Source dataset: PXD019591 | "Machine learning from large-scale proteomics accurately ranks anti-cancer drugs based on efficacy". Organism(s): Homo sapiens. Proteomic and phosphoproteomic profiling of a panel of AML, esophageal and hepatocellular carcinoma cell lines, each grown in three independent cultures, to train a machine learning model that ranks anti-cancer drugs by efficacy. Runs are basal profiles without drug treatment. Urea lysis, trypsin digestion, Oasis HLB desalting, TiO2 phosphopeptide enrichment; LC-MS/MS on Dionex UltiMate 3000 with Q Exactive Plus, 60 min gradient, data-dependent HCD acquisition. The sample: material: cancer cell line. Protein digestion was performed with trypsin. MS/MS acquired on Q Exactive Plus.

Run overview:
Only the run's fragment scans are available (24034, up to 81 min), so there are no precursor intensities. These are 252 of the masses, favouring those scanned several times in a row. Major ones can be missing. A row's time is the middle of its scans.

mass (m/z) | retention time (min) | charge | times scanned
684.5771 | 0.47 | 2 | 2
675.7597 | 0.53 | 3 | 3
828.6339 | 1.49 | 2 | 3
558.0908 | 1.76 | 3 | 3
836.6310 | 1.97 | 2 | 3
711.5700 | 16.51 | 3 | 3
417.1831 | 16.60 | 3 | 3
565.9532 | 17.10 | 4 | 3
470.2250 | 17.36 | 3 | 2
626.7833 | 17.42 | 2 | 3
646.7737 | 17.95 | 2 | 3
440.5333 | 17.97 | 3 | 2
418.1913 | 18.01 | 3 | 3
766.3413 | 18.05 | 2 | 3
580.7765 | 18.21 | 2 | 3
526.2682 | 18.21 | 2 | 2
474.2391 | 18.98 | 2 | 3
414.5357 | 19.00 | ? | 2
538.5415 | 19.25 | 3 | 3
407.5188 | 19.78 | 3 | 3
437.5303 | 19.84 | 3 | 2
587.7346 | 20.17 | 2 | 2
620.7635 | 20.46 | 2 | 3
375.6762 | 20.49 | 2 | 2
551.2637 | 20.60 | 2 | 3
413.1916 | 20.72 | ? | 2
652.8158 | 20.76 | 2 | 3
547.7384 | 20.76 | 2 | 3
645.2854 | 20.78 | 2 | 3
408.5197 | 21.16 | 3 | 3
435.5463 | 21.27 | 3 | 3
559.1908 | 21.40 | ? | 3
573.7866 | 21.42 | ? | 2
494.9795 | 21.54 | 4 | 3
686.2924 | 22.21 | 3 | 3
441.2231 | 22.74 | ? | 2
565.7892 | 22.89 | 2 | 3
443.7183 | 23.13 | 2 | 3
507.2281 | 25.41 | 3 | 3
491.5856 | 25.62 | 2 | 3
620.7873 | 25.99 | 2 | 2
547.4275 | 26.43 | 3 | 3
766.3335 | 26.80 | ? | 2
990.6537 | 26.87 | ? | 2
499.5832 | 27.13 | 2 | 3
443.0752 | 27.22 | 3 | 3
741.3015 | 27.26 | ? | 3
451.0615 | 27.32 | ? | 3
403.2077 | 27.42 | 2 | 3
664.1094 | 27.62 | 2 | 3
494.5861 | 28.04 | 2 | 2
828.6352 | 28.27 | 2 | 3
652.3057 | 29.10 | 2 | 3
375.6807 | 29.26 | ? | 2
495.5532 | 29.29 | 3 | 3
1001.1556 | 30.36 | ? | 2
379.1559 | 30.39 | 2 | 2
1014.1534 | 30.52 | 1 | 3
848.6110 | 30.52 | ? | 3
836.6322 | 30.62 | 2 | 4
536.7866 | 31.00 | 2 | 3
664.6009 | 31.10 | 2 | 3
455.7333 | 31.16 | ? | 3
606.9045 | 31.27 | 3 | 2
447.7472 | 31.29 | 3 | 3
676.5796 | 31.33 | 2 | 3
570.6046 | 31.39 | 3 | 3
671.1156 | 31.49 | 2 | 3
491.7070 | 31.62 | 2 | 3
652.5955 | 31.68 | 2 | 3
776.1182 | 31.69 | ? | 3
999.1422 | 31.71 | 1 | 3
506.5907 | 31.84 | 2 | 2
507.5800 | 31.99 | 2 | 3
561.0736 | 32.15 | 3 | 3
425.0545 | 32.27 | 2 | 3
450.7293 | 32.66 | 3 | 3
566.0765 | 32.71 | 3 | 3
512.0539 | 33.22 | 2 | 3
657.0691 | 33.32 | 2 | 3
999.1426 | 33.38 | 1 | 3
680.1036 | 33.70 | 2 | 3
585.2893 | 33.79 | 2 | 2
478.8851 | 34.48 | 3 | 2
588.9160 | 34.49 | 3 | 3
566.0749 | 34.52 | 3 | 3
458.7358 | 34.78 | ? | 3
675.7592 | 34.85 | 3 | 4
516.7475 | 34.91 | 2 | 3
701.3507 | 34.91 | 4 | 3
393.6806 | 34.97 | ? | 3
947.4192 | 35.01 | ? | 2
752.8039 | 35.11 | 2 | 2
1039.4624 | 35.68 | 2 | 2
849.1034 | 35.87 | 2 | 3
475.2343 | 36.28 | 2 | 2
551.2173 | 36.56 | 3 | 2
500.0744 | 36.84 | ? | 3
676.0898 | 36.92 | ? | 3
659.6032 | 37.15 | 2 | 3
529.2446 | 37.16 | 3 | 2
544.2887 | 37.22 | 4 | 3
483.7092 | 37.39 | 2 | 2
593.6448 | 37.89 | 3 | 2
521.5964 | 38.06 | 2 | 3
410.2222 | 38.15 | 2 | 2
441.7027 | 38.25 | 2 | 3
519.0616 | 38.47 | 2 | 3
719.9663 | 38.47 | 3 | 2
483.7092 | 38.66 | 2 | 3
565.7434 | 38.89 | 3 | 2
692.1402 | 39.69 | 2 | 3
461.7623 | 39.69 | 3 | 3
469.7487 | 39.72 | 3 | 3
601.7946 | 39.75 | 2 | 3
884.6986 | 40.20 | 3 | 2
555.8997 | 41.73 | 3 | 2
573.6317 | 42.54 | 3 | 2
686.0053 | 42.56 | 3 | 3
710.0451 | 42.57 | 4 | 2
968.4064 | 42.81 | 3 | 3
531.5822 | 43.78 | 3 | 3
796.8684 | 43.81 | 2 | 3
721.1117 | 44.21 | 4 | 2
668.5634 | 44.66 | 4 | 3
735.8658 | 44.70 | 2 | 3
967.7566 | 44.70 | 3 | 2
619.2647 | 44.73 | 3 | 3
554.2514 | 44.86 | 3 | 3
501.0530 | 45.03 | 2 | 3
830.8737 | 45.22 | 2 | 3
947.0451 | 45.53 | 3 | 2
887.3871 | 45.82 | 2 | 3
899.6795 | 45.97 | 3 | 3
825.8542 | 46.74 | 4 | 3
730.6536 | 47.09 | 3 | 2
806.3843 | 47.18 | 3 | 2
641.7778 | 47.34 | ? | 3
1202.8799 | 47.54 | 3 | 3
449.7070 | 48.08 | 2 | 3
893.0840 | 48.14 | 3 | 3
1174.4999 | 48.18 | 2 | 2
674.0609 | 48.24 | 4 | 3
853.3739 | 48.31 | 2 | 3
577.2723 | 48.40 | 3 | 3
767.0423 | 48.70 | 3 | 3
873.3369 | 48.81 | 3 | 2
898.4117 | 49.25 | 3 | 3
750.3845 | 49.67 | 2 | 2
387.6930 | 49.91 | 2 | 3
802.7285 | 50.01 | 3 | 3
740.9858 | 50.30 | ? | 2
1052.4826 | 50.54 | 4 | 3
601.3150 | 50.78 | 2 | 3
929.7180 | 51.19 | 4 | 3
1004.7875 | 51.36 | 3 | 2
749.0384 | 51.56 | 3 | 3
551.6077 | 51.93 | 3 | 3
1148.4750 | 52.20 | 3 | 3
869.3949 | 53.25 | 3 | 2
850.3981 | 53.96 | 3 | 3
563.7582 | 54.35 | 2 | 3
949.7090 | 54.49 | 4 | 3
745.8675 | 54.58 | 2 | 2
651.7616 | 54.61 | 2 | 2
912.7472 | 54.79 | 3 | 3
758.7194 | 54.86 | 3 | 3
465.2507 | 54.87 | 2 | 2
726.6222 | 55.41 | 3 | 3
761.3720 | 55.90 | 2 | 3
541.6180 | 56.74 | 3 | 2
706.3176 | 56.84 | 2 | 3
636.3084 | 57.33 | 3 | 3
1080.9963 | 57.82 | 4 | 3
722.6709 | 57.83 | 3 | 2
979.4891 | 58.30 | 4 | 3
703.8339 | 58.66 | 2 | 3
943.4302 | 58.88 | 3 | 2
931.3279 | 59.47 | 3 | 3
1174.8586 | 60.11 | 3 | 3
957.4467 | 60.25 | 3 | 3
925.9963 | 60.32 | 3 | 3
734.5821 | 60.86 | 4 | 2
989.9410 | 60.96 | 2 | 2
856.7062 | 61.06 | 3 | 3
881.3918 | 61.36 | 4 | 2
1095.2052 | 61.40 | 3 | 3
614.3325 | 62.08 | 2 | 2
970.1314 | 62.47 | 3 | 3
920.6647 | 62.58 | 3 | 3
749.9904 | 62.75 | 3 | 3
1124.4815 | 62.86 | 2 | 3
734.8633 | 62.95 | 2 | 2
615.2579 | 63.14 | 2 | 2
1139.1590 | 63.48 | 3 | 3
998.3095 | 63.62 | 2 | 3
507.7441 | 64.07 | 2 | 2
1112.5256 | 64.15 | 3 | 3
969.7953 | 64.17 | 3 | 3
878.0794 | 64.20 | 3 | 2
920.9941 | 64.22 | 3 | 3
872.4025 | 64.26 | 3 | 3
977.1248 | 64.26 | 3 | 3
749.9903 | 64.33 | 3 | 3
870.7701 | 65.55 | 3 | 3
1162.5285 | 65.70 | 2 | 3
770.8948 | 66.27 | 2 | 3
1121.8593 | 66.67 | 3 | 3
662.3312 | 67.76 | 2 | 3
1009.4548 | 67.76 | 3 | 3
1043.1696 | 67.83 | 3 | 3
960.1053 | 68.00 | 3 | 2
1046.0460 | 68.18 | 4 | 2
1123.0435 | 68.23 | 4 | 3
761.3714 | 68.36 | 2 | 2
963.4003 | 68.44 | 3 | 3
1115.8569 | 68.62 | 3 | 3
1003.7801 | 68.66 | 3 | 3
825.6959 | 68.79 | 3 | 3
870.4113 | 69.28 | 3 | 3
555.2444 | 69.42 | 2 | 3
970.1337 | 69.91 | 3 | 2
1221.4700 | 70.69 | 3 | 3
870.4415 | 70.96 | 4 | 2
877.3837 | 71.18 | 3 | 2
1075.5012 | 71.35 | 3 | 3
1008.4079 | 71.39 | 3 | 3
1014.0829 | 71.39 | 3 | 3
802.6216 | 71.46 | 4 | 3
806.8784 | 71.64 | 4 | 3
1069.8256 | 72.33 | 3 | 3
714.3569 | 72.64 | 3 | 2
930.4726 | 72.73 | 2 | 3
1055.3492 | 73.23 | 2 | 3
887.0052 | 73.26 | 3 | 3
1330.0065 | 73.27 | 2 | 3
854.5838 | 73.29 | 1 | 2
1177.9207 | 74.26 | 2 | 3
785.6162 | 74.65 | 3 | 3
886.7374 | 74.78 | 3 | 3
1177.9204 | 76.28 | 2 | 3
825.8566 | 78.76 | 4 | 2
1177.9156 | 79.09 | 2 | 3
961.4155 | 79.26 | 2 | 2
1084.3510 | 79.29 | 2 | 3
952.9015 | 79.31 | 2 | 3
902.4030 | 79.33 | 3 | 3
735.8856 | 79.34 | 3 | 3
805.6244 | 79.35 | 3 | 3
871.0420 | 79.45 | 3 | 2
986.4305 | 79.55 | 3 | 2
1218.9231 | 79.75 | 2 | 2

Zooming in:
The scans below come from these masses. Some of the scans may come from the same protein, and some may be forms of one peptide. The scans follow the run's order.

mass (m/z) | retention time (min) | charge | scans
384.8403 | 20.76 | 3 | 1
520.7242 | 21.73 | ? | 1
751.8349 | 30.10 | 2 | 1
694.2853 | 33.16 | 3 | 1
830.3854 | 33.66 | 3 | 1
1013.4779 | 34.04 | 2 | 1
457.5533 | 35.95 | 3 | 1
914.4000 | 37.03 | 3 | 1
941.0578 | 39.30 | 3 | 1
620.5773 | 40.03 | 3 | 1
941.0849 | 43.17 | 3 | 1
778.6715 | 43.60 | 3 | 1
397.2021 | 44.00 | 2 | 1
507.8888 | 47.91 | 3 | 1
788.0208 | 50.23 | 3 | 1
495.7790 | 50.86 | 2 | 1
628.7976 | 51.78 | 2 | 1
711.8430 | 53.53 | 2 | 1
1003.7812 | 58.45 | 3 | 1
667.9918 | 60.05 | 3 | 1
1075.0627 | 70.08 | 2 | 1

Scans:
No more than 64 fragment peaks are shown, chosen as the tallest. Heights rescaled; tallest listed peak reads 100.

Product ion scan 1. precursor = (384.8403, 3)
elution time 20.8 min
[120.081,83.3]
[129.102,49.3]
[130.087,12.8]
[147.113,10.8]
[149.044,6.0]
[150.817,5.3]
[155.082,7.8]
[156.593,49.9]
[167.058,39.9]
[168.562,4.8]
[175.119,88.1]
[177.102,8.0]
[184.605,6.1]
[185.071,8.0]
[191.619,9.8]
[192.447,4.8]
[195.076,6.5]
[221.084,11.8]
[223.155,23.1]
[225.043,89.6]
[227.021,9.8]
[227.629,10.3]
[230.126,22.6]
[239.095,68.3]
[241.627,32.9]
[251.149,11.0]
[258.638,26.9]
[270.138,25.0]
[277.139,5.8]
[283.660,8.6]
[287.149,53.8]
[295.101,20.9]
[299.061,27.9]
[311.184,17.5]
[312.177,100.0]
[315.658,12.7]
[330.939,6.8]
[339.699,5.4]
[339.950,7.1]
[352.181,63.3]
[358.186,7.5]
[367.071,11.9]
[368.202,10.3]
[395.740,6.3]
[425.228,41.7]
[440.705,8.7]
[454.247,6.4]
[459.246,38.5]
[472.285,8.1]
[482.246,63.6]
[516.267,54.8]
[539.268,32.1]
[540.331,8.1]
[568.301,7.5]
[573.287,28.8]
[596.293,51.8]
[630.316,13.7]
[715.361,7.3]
Peak labels: 175.12 -> y1, 312.18 -> y2, 156.59 -> y2^2, 459.25 -> y3, 230.13 -> y3^2, 573.29 -> y4, 287.15 -> y4^2, 120.08 -> F immonium
Best match: SEEFSNFHR
Match confidence: strong, 90%

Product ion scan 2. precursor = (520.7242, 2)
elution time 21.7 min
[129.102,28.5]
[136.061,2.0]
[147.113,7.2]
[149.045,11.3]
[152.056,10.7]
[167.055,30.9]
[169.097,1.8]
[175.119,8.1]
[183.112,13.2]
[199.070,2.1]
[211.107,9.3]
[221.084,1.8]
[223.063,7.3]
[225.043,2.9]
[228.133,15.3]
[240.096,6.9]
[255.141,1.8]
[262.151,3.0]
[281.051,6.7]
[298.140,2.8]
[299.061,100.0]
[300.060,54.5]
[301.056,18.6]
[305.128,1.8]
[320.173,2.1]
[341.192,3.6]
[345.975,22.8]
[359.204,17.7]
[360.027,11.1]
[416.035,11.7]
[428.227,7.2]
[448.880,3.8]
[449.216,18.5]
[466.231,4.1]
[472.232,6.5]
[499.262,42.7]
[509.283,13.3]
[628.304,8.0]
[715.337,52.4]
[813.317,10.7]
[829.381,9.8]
Peak labels: 175.12 -> y1, 262.15 -> y2, 359.20 -> y3, 813.32 -> y7, 228.13 -> b2, 341.19 -> y3-H2O, 428.23 -> y4-H3PO4, 499.26 -> y5-H3PO4, 628.30 -> y6-H3PO4, 715.34 -> y7-H3PO4, 829.38 -> y8-H3PO4, 211.11 -> b2-NH3, 298.14 -> b3-NH3
Best match: LNSEAS(ph)PSR
Match confidence: very strong, 99%

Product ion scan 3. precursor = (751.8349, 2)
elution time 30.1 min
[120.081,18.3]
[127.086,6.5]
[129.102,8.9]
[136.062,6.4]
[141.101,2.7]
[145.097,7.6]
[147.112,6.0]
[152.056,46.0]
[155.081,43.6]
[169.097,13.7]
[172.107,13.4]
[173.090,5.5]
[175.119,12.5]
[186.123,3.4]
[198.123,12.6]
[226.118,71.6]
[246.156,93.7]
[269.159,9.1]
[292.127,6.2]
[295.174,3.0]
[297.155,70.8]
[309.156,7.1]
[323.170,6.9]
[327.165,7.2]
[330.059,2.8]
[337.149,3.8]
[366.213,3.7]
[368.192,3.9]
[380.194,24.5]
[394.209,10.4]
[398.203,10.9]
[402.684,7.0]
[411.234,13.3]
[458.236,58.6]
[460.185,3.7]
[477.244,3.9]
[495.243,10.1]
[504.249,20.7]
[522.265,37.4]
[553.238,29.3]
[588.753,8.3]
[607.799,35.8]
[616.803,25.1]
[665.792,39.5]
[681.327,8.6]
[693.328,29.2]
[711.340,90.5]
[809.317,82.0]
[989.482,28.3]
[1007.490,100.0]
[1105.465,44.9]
Peak labels: 175.12 -> y1, 246.16 -> y2, 458.24 -> y4, 809.32 -> y7, 1105.47 -> y10, 553.24 -> y10^2, 588.75 -> y11^2, 665.79 -> y13^2, 173.09 -> b2, 327.17 -> b4, 398.20 -> b5, 711.34 -> y7-H3PO4, 460.19 -> y8-H2O^2, 1007.49 -> y10-H3PO4, 504.25 -> y10-H3PO4^2, 616.80 -> y13-H3PO4^2, 155.08 -> b2-H2O, 309.16 -> b4-H2O, 380.19 -> b5-H2O, 477.24 -> b6-H2O, 145.10 -> a2, 141.10 -> internal AP-CO, 169.10 -> internal AP, 198.12 -> internal QP-CO, 226.12 -> internal QP, 297.16 -> internal PAQ, 323.17 -> internal PGAP, 368.19 -> internal APAQ, 394.21 -> internal PAQP, 522.27 -> internal PGAPAQ
Best match: ATPGAPAQPSS(ph)PDAR
Match confidence: strong, 85%
Could also be: ATPGAPAQPS(ph)SPDAR [very weak, 10%]
Same sequence; the site is what is uncertain.

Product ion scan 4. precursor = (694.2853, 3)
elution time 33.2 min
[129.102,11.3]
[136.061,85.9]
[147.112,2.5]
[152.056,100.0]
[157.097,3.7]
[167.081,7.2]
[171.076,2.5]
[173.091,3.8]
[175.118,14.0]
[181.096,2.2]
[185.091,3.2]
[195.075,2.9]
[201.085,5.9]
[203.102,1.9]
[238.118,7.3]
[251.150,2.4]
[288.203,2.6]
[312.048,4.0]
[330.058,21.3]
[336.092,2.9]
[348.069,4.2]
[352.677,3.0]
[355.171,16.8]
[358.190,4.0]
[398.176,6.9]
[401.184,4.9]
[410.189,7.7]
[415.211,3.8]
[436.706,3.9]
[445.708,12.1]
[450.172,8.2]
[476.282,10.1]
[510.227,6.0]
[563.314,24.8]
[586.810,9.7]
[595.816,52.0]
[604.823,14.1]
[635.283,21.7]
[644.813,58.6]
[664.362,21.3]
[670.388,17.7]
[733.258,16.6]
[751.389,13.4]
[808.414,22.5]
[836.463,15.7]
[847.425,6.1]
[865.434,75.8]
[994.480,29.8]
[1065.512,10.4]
Peak labels: 175.12 -> y1, 288.20 -> y2, 476.28 -> y4, 563.31 -> y5, 664.36 -> y6, 751.39 -> y7, 808.41 -> y8, 865.43 -> y9, 994.48 -> y10, 1065.51 -> y11, 847.43 -> y9-H2O, 398.18 -> b4-H2O, 733.26 -> b7-H2O, 336.09 -> internal PGT(ph)
Best match: GN(deam)SRPGT(ph)PS(ph)AEGGSTSSTLR isolated at M+1
Match confidence: strong, 90%

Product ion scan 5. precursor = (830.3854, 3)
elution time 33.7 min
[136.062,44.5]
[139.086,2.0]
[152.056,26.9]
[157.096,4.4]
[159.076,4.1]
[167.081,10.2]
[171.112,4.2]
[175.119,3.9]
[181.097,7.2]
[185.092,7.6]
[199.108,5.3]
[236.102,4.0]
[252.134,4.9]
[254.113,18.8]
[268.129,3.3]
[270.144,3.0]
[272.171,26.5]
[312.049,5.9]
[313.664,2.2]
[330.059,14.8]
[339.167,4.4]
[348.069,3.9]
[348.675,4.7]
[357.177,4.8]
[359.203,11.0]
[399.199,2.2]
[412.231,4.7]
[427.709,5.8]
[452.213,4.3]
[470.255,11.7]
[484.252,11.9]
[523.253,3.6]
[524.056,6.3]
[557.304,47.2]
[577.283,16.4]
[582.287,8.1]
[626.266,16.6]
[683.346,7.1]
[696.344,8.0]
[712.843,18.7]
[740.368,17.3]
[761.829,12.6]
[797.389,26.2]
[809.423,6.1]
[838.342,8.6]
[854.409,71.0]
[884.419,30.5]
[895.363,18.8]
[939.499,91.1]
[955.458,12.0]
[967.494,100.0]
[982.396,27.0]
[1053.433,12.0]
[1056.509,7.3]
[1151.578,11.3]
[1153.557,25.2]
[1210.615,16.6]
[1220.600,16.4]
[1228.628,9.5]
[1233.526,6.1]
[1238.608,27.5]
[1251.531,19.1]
Peak labels: 175.12 -> y1, 272.17 -> y2, 359.20 -> y3, 557.30 -> y5, 838.34 -> y8, 895.36 -> y9, 982.40 -> y10, 1053.43 -> y11, 1251.53 -> y13, 626.27 -> y13^2, 761.83 -> y16^2, 159.08 -> b2, 412.23 -> b4, 683.35 -> b7, 740.37 -> b8, 854.41 -> b9, 427.71 -> b9^2, 967.49 -> b10, 484.25 -> b10^2, 1151.58 -> b12, 1238.61 -> b13, 313.66 -> y6-H3PO4^2, 797.39 -> y9-H3PO4, 399.20 -> y9-H3PO4^2, 884.42 -> y10-H3PO4, 955.46 -> y11-H3PO4, 1056.51 -> y12-H3PO4, 1153.56 -> y13-H3PO4, 1233.53 -> y13-H2O, 577.28 -> y13-H3PO4^2, 712.84 -> y16-H3PO4^2, 1220.60 -> b13-H2O, 939.50 -> a10, 1210.62 -> a13, 157.10 -> internal SP-CO, 167.08 -> internal SP-H2O, 171.11 -> internal PT-CO, 181.10 -> internal PT-H2O, 185.09 -> internal SP, 199.11 -> internal PT, 252.13 -> internal PTA-H2O, 270.14 -> internal PTA, 357.18 -> internal SPTA
Best match: ASPRPSSGNIPSSPTASGGGS(ph)PTSPR
Match confidence: very strong, 99%

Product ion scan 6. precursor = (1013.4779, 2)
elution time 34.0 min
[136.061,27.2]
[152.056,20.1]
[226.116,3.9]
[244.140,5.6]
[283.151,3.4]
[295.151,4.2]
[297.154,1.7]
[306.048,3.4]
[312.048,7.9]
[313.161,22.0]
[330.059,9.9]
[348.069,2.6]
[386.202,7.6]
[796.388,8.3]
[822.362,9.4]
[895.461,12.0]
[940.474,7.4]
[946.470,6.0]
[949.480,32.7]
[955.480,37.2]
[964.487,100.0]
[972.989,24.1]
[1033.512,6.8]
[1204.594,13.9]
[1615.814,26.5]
Peak labels: 386.20 -> y4, 796.39 -> y8, 895.46 -> y9, 1204.59 -> y12, 1615.81 -> y16, 244.14 -> b2, 822.36 -> b7, 313.16 -> b3-H3PO4, 1033.51 -> b10-H3PO4, 964.49 -> precursor-H3PO4^2, 226.12 -> internal QP, 297.15 -> internal PQA
Best match: RSS(ph)PSARPPDVPGQQPQAA
Match confidence: strong, 90%

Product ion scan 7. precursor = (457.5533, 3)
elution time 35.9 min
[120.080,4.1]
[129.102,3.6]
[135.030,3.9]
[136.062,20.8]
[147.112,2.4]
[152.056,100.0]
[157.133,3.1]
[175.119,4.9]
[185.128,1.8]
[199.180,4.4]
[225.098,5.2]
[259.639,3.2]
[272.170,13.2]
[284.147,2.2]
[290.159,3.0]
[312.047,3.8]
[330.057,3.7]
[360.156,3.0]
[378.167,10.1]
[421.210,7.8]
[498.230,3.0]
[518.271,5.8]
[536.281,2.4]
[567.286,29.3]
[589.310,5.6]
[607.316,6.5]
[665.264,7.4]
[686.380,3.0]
Peak labels: 175.12 -> y1, 272.17 -> y2, 665.26 -> y5, 225.10 -> b2, 536.28 -> b5, 607.32 -> b6, 567.29 -> y5-H3PO4, 284.15 -> y5-H3PO4^2, 518.27 -> b5-H2O, 259.64 -> b5-H2O^2, 589.31 -> b6-H2O
Best match: HSLPTAVPES(ph)PR
Match confidence: very strong, 99%

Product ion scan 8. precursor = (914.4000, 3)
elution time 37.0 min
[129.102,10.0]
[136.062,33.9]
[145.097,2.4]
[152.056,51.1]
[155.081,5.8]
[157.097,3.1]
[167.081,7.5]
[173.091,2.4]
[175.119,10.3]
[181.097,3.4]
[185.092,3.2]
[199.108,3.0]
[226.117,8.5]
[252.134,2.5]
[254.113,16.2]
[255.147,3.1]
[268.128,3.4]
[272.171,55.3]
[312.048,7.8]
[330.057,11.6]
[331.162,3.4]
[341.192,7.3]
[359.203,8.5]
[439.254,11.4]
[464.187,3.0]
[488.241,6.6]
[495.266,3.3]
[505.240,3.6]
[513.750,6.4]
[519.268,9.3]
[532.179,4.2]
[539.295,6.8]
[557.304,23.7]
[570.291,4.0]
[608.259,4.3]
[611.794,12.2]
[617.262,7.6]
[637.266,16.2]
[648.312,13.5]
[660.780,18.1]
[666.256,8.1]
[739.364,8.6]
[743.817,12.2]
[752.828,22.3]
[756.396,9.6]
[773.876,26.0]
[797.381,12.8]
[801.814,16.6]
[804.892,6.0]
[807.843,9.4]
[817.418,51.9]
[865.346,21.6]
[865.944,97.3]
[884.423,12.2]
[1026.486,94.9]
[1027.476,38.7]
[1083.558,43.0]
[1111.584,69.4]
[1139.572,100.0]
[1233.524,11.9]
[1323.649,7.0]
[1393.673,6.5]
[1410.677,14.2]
Relative to scan 5, this peptide measures about 252.04 Da heavier. Shared peaks include scan 5's y1, y2, y3 and y5.
Peak labels: 175.12 -> y1, 272.17 -> y2, 359.20 -> y3, 557.30 -> y5, 666.26 -> y13^2, 801.81 -> y16^2, 173.09 -> b2, 331.16 -> b4, 341.19 -> b7^2, 1026.49 -> b11, 513.75 -> b11^2, 1139.57 -> b12, 570.29 -> b12^2, 1323.65 -> b14, 1410.68 -> b15, 255.15 -> y2-NH3, 539.30 -> y5-H2O, 797.38 -> y9-H3PO4, 884.42 -> y10-H3PO4, 1233.52 -> y13-H3PO4, 617.26 -> y13-H3PO4^2, 660.78 -> y14-H3PO4^2, 752.83 -> y16-H3PO4^2, 155.08 -> b2-H2O, 226.12 -> b3-H2O, 505.24 -> b11-NH3^2, 1393.67 -> b15-NH3, 145.10 -> a2, 1111.58 -> a12, 157.10 -> internal SP-CO, 167.08 -> internal SP-H2O, 181.10 -> internal PT-H2O, 185.09 -> internal SP, 199.11 -> internal PT
Best match: ATASPRPSSGNIPSSPT(ph)ASGGGS(ph)PTSPR
Match confidence: moderate, 65%
Could also be: ATASPRPSSGNIPSSPTAS(ph)GGGS(ph)PTSPR [very weak, 10%]; ATASPRPSSGNIPSSPT(ph)ASGGGSPTS(ph)PR [very weak, 5%]
Same sequence; the site is what is uncertain.

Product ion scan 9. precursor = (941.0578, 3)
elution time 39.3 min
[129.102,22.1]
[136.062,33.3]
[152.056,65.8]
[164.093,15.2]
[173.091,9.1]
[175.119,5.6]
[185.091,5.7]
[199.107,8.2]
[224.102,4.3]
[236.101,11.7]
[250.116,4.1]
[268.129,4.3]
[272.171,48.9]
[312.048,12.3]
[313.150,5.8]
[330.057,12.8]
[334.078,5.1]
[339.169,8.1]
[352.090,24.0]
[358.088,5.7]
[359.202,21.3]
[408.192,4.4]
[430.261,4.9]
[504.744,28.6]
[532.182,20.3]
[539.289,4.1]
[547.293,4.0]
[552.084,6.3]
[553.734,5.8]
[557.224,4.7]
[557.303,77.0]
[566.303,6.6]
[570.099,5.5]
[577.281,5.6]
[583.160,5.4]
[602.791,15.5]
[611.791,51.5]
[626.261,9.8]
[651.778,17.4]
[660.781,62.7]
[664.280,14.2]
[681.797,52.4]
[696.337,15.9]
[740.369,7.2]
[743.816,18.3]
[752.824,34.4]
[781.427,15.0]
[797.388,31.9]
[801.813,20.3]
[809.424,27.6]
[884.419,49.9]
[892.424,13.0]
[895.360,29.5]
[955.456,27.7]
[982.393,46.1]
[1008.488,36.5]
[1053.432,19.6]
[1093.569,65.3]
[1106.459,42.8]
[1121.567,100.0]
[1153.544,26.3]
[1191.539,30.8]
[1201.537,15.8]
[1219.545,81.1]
Relative to scan 5, the neutral mass is about 332.02 Da heavier. Recurring here: scan 5's y1, y2, y3, y5, y9, y10 and y11.
Peak labels: 175.12 -> y1, 272.17 -> y2, 359.20 -> y3, 557.30 -> y5, 895.36 -> y9, 982.39 -> y10, 1053.43 -> y11, 801.81 -> y16^2, 173.09 -> b2, 664.28 -> b6, 1106.46 -> b11, 553.73 -> b11^2, 1219.55 -> b12, 539.29 -> y5-H2O, 740.37 -> y8-H3PO4, 797.39 -> y9-H3PO4, 884.42 -> y10-H3PO4, 955.46 -> y11-H3PO4, 1153.54 -> y13-H3PO4, 577.28 -> y13-H3PO4^2, 660.78 -> y14-H3PO4^2, 752.82 -> y16-H3PO4^2, 313.15 -> b4-H3PO4, 566.30 -> b6-H3PO4, 1008.49 -> b11-H3PO4, 504.74 -> b11-H3PO4^2, 1121.57 -> b12-H3PO4, 1201.54 -> b12-H2O, 185.09 -> internal PS, 199.11 -> internal PT, 334.08 -> internal PSS(ph)-H2O, 352.09 -> internal PSS(ph)
Best match: ATAS(ph)PRPSSGNIPSS(ph)PTASGGGS(ph)PTSPR
Match confidence: strong, 90%
Could also be: ATAS(ph)PRPSSGNIPS(ph)SPTASGGGS(ph)PTSPR [very weak, 5%]
Same sequence; the site is what is uncertain.

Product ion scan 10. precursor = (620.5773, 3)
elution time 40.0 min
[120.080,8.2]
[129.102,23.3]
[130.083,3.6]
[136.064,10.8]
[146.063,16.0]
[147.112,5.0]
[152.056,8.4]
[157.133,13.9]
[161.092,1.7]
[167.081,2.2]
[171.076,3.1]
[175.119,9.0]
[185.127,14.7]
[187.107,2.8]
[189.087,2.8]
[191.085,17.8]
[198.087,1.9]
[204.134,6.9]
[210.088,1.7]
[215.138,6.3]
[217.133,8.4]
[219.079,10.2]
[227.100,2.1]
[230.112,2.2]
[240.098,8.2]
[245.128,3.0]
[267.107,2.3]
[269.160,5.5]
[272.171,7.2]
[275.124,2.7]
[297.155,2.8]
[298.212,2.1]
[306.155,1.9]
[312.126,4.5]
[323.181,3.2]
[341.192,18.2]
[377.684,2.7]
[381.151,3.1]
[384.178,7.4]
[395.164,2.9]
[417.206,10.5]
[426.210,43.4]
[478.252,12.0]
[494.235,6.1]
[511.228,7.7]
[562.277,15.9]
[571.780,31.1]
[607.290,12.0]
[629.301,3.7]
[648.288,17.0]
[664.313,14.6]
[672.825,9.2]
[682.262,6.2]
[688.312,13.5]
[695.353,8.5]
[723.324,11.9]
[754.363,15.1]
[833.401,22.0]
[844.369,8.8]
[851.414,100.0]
Peak labels: 147.11 -> y1, 204.13 -> y2, 341.19 -> y3, 478.25 -> y4, 607.29 -> y5, 754.36 -> y6, 377.68 -> y6^2, 851.41 -> y7, 426.21 -> y7^2, 219.08 -> b2, 129.10 -> y1-H2O, 187.11 -> y2-NH3, 323.18 -> y3-H2O, 833.40 -> y7-H2O, 417.21 -> y7-H2O^2, 191.09 -> a2, 161.09 -> internal ST-CO, 171.08 -> internal ST-H2O, 189.09 -> internal ST, 217.13 -> internal PF-CO, 245.13 -> internal PF, 267.11 -> internal EH, 275.12 -> internal HH, 511.23 -> internal PFEH, 648.29 -> internal PFEHH, 120.08 -> F immonium
Best match: MSTS(ph)QNS(ph)IPFEHHGK
Match confidence: weak, 40%
Could also be: MST(ph)SQNS(ph)IPFEHHGK [very weak, 25%]; MST(ph)S(ph)QNSIPFEHHGK [very weak, 20%]
Same sequence; the site is what is uncertain.

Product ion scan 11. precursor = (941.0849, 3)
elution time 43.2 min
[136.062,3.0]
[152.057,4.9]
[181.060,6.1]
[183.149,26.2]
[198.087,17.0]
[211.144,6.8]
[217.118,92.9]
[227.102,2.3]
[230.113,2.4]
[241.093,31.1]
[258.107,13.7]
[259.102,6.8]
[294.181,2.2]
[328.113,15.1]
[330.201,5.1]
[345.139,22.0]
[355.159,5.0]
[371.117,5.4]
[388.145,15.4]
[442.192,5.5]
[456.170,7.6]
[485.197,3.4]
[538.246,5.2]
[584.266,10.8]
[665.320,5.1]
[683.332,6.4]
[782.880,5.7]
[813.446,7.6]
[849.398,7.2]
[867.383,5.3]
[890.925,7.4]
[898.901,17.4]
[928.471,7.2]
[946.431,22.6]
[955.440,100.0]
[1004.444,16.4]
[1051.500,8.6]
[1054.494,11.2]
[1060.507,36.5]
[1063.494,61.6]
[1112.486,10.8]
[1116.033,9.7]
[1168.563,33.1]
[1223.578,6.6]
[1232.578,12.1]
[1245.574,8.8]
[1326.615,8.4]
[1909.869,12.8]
Peak labels: none
Best match: unidentified

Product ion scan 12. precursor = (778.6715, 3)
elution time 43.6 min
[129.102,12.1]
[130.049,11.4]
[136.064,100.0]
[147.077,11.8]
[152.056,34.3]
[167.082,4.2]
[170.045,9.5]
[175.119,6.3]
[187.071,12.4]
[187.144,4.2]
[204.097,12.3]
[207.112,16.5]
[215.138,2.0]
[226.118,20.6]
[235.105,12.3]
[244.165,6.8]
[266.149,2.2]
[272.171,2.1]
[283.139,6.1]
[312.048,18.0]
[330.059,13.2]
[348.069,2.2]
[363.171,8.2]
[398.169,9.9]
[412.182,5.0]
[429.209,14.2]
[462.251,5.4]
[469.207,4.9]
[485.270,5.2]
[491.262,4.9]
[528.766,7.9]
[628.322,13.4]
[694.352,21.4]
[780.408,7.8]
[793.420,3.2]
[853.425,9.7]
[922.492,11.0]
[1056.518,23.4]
Peak labels: 147.08 -> y1, 204.10 -> y2, 429.21 -> y4, 694.35 -> y7, 1056.52 -> y10, 528.77 -> y10^2, 235.11 -> b2, 398.17 -> b3, 469.21 -> b4, 130.05 -> y1-NH3, 187.07 -> y2-NH3, 412.18 -> y4-NH3, 207.11 -> a2, 266.15 -> internal PPA, 283.14 -> internal PQG, 491.26 -> internal PPAPQ, 628.32 -> internal PQHPPA
Best match: AYYAQTS(ph)PQGMPQHPPAPQGQ
Match confidence: moderate, 80%
Could also be: AYYAQT(ph)SPQGMPQHPPAPQGQ [very weak, 10%]
Same sequence; the site is what is uncertain.

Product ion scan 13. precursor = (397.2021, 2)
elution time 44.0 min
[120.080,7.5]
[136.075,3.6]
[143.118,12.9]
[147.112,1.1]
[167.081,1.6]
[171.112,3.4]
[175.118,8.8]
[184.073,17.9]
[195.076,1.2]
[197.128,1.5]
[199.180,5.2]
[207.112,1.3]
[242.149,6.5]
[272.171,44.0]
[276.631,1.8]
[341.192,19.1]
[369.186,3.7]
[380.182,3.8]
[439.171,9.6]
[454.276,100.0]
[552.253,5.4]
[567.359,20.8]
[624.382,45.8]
Peak labels: 175.12 -> y1, 272.17 -> y2, 439.17 -> y3, 552.25 -> y4, 276.63 -> y4^2, 171.11 -> b2, 242.15 -> b3, 341.19 -> y3-H3PO4, 454.28 -> y4-H3PO4, 143.12 -> a2
Best match: GLALS(ph)PR
Match confidence: very strong, 99%

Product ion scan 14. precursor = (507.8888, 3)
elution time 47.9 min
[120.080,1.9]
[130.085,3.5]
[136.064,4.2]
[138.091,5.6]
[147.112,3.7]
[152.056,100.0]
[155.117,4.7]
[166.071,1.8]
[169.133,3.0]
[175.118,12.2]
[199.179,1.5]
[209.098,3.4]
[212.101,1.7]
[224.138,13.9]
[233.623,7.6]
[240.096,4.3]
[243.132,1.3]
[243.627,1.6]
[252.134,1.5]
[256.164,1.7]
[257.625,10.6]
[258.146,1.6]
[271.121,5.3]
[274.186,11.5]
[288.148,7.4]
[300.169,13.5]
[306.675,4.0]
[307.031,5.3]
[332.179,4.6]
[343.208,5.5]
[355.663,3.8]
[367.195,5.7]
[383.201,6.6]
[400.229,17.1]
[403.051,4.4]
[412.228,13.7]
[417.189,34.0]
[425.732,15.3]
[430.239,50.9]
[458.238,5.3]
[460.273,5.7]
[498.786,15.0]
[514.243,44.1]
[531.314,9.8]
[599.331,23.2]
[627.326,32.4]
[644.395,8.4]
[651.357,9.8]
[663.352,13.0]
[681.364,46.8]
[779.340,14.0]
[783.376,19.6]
Peak labels: 175.12 -> y1, 274.19 -> y2, 288.15 -> b2, 417.19 -> b3, 209.10 -> b3^2, 514.24 -> b4, 257.63 -> b4^2, 627.33 -> b5, 343.21 -> y3-H3PO4, 430.24 -> y4-H3PO4, 355.66 -> y6-H3PO4^2, 271.12 -> b2-NH3, 136.06 -> b2-NH3^2, 783.38 -> b7-H3PO4, 599.33 -> a5, 383.20 -> internal REP
Best match: MREPLSS(ph)ISS(ph)VR
Match confidence: moderate, 65%
Could also be: MREPLS(ph)SISS(ph)VR [very weak, 25%]; MREPLSS(ph)IS(ph)SVR [very weak, 5%]
Same sequence; the site is what is uncertain.

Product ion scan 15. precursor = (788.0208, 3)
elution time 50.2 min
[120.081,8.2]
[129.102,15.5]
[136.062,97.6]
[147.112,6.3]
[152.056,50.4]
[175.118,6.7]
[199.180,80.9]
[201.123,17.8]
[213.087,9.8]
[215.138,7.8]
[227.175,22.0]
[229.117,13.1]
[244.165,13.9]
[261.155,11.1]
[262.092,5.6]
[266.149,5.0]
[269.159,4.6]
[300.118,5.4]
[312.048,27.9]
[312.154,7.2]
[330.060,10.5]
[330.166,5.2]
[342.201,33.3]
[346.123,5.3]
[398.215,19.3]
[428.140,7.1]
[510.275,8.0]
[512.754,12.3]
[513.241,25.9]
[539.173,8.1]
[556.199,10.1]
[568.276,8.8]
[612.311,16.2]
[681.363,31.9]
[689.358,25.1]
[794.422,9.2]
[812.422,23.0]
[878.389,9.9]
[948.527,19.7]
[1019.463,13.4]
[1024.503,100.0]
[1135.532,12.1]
Peak labels: 147.11 -> y1, 261.16 -> y2, 398.22 -> y3, 513.24 -> y4, 612.31 -> y5, 812.42 -> y7, 1024.50 -> y9, 512.75 -> y9^2, 227.18 -> b2, 342.20 -> b3, 129.10 -> y1-H2O, 794.42 -> y7-H2O, 1135.53 -> y10-NH3, 568.28 -> y10-NH3^2, 1019.46 -> y18-H3PO4^2, 199.18 -> a2, 201.12 -> internal SL, 213.09 -> internal PD, 215.14 -> internal LT, 229.12 -> internal ID, 300.12 -> internal PDS, 312.15 -> internal DLT-H2O, 330.17 -> internal DLT, 346.12 -> internal TED
Best match: IIDLTEDS(ph)NEQPDSLVDHNK
Match confidence: weak, 60%
Could also be: IIDLT(ph)EDSNEQPDSLVDHNK [very weak, 30%]
Same sequence; the site is what is uncertain.

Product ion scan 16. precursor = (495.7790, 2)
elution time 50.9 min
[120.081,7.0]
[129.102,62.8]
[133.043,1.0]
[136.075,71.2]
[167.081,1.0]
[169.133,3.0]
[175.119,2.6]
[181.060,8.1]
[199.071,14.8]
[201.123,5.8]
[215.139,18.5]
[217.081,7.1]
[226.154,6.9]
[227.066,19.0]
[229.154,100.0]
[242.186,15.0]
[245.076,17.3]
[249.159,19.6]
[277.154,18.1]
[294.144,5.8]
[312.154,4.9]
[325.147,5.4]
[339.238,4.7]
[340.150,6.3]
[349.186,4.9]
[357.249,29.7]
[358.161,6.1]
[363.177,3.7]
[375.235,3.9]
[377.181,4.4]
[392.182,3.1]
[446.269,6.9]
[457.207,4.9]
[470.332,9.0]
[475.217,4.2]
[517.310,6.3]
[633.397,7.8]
Peak labels: 229.15 -> y2, 357.25 -> y3, 470.33 -> y4, 633.40 -> y5, 245.08 -> b2, 358.16 -> b3, 339.24 -> y3-H2O, 227.07 -> b2-H2O, 340.15 -> b3-H2O, 217.08 -> a2, 226.15 -> internal KP, 242.19 -> internal LK, 249.16 -> internal LY-CO, 277.15 -> internal LY, 392.18 -> internal DLY, 136.08 -> Y immonium
Best match: EDLYLKPI
Match confidence: very strong, 99%

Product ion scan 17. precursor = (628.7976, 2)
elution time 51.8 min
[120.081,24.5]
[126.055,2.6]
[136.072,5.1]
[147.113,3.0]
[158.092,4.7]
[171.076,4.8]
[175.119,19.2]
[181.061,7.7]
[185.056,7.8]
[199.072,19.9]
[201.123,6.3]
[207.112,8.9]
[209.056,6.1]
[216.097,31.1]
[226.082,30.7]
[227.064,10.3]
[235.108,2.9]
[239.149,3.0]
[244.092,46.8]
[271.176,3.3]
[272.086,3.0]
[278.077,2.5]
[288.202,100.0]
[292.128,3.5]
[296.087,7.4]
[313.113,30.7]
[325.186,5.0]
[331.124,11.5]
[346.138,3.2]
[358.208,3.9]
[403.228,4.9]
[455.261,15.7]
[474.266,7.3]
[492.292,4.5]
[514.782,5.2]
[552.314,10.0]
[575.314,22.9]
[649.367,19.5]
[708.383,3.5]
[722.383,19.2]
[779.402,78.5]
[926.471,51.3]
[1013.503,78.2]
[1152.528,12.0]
Peak labels: 175.12 -> y1, 288.20 -> y2, 403.23 -> y3, 474.27 -> y4, 575.31 -> y5, 722.38 -> y6, 779.40 -> y7, 926.47 -> y8, 1013.50 -> y9, 244.09 -> b2, 331.12 -> b3, 158.09 -> y1-NH3, 271.18 -> y2-NH3, 226.08 -> b2-H2O, 227.06 -> b2-NH3, 313.11 -> b3-H2O, 216.10 -> a2, 207.11 -> internal SF-CO, 235.11 -> internal SF, 292.13 -> internal SFG, 120.08 -> F immonium
Best match: NESFGFTADLR
Match confidence: very strong, 99%

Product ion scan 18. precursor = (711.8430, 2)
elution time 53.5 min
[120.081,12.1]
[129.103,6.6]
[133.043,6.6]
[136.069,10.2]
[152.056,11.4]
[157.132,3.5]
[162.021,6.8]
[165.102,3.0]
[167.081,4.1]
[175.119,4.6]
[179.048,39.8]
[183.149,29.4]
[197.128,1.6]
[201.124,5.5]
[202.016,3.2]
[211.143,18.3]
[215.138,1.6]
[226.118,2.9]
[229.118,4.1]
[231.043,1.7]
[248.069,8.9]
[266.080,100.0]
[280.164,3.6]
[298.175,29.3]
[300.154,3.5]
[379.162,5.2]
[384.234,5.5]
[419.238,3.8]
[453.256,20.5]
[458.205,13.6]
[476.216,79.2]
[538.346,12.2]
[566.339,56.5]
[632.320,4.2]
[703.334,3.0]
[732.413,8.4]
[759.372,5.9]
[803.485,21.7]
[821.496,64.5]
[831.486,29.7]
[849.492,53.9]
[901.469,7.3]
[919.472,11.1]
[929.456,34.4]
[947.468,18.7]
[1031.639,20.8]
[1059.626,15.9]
Peak labels: 179.05 -> y1, 266.08 -> y2, 379.16 -> y3, 476.22 -> y4, 759.37 -> y7, 384.23 -> b3, 947.47 -> b8, 248.07 -> y2-H2O, 458.21 -> y4-H2O, 453.26 -> b4-H3PO4, 566.34 -> b5-H3PO4, 849.49 -> b8-H3PO4, 929.46 -> b8-H2O, 1059.63 -> b10-H3PO4, 919.47 -> a8, 703.33 -> precursor-NH3^2, 183.15 -> internal LP-CO, 197.13 -> internal VP, 201.12 -> internal LS, 211.14 -> internal LP, 280.16 -> internal LPS-H2O, 298.18 -> internal LPS, 133.04 -> C(cam) immonium
Best match: RVQS(ph)LPSVPLSC(cam)
Match confidence: very strong, 99%

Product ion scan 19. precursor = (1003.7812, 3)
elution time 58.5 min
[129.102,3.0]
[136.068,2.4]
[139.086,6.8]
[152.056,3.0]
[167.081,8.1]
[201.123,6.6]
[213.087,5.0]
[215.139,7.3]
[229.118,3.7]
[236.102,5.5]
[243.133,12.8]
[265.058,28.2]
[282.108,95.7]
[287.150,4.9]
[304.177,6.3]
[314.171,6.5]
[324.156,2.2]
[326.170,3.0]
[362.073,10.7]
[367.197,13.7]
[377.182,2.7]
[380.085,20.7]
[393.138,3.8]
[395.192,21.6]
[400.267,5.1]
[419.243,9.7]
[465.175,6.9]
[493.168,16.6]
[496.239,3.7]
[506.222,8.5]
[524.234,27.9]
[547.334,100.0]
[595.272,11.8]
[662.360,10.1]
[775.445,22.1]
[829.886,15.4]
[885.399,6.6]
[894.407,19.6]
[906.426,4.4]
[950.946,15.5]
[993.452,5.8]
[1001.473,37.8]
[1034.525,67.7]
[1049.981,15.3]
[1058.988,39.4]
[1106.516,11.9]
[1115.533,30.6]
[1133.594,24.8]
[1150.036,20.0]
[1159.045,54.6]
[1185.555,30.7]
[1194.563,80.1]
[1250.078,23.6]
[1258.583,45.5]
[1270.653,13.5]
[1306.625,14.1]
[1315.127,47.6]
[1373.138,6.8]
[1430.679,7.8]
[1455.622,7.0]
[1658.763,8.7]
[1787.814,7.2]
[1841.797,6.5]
Peak labels: 400.27 -> y3, 547.33 -> y4, 662.36 -> y5, 775.45 -> y6, 1034.53 -> y9, 1133.59 -> y10, 1270.65 -> y11, 1430.68 -> y12, 1658.76 -> y14, 829.89 -> y14^2, 1787.81 -> y15, 894.41 -> y15^2, 950.95 -> y16^2, 1001.47 -> y17^2, 1058.99 -> y18^2, 1115.53 -> y19^2, 1159.05 -> y20^2, 1194.56 -> y21^2, 1373.14 -> y24^2, 265.06 -> b2, 380.09 -> b3, 493.17 -> b4, 129.10 -> y1-H2O, 885.40 -> y15-H2O^2, 1049.98 -> y18-H2O^2, 1106.52 -> y19-H2O^2, 1150.04 -> y20-H2O^2, 1185.56 -> y21-H2O^2, 1250.08 -> y22-H2O^2, 1306.63 -> y23-H2O^2, 167.08 -> b2-H3PO4, 282.11 -> b3-H3PO4, 362.07 -> b3-H2O, 395.19 -> b4-H3PO4, 524.23 -> b5-H3PO4, 595.27 -> b6-H3PO4, 465.18 -> a4, 201.12 -> internal SL, 213.09 -> internal PD, 215.14 -> internal TL, 229.12 -> internal DL, 243.13 -> internal LE, 304.18 -> internal FR, 314.17 -> internal LEA, 326.17 -> internal PDL
Best match: S(ph)PDLEASLDTLENNC(cam)HVGSDIDFRPK
Match confidence: very strong, 99%

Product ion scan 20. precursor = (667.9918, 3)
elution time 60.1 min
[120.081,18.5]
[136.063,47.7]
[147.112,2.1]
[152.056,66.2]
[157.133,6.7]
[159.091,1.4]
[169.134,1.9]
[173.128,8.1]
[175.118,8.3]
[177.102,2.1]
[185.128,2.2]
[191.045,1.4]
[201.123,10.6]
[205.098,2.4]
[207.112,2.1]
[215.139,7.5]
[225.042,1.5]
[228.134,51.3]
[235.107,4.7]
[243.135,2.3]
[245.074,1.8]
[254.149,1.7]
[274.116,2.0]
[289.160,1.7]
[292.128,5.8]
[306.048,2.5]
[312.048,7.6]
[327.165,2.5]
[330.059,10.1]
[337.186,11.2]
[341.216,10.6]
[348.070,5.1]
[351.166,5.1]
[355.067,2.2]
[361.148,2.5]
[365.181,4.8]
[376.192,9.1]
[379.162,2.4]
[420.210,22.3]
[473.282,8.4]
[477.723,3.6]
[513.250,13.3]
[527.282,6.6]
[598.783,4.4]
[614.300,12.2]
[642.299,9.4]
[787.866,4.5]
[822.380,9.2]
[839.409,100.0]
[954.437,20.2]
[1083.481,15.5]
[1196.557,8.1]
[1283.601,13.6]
Peak labels: none
Best match: none found

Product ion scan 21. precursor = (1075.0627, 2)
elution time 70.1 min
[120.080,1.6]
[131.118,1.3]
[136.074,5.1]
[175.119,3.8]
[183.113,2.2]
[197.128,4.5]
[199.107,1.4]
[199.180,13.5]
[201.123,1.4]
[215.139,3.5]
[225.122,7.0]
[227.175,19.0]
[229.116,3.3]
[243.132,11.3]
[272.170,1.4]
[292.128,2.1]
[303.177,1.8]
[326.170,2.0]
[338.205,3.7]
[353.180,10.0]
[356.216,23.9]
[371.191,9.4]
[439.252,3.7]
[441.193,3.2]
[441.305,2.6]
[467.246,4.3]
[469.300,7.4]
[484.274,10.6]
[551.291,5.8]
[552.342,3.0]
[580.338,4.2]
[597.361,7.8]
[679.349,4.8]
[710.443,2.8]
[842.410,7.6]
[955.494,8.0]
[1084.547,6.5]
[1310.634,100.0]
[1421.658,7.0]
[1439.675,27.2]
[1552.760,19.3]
Peak labels: 175.12 -> y1, 303.18 -> y2, 551.29 -> y4, 679.35 -> y5, 842.41 -> y6, 955.49 -> y7, 1084.55 -> y8, 1310.63 -> y10, 1439.68 -> y11, 1552.76 -> y12, 227.18 -> b2, 356.22 -> b3, 469.30 -> b4, 597.36 -> b5, 710.44 -> b6, 1421.66 -> y11-H2O, 338.21 -> b3-H2O, 199.18 -> a2, 441.31 -> a4, 215.14 -> internal LE-CO, 225.12 -> internal LE-H2O, 243.13 -> internal LE, 292.13 -> internal YQ, 353.18 -> internal ELQ-H2O, 371.19 -> internal ELQ, 484.27 -> internal LELQ, 120.08 -> F immonium, 136.07 -> Y immonium
Best match: LLELQLEPEELYQTFQR
Match confidence: very strong, 99%

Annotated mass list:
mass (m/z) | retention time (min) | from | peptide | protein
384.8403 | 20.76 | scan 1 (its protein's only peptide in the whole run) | SEEFSNFHR | UGGT1 (rests on one peptide)
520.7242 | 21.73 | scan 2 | LNSEAS(ph)PSR | CHAF1A
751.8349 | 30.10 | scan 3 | ATPGAPAQPSS(ph)PDAR (site uncertain) | ZBTB7A
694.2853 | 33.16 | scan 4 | GN(deam)SRPGT(ph)PS(ph)AEGGSTSSTLR isolated at M+1 | GTF2F1
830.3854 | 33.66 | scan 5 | ASPRPSSGNIPSSPTASGGGS(ph)PTSPR | BIN2
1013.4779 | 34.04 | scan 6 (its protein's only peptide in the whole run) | RSS(ph)PSARPPDVPGQQPQAA | ZFP91 (rests on one peptide)
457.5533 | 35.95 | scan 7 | HSLPTAVPES(ph)PR | LARP1B
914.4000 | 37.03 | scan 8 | ATASPRPSSGNIPSSPT(ph)ASGGGS(ph)PTSPR (site uncertain) | BIN2
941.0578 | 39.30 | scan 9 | ATAS(ph)PRPSSGNIPSS(ph)PTASGGGS(ph)PTSPR (site uncertain) | BIN2
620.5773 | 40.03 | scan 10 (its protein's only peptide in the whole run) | MSTS(ph)QNS(ph)IPFEHHGK (site uncertain) | CSNK1D (rests on one peptide)
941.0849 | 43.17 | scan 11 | no label | -
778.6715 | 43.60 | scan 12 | AYYAQTS(ph)PQGMPQHPPAPQGQ (site uncertain) | FUBP1
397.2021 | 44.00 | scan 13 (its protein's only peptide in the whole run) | GLALS(ph)PR | BCLAF3 (or a close relative) (rests on one peptide)
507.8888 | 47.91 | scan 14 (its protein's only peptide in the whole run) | MREPLSS(ph)ISS(ph)VR (site uncertain) | S1PR4 (rests on one peptide)
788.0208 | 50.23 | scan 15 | IIDLTEDS(ph)NEQPDSLVDHNK (site uncertain) | CHAF1A
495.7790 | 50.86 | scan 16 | EDLYLKPI | EEF2
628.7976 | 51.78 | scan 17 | NESFGFTADLR | EEF2
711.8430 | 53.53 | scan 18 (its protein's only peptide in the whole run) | RVQS(ph)LPSVPLSC(cam) | PNPLA2 (rests on one peptide)
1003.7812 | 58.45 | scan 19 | S(ph)PDLEASLDTLENNC(cam)HVGSDIDFRPK | CHAF1A
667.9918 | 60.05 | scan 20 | no label | -
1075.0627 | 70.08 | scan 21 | LLELQLEPEELYQTFQR | EEF2

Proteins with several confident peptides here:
- Scans 2, 15 and 19: 3 peptides of Chromatin assembly factor 1 subunit A (CHAF1A, Q13111). These scans cover residues 65-90 and 116-144 of its 956 residues.
- Scans 5, 8 and 9: 2 peptides of Bridging integrator 2 (BIN2, Q9UBW5). These scans cover residues 422-449 of its 565 residues.
- Scans 16, 17 and 21: 3 peptides of Elongation factor 2 (EEF2, P13639). These scans cover residues 164-180, 440-447 and 791-801 of its 858 residues.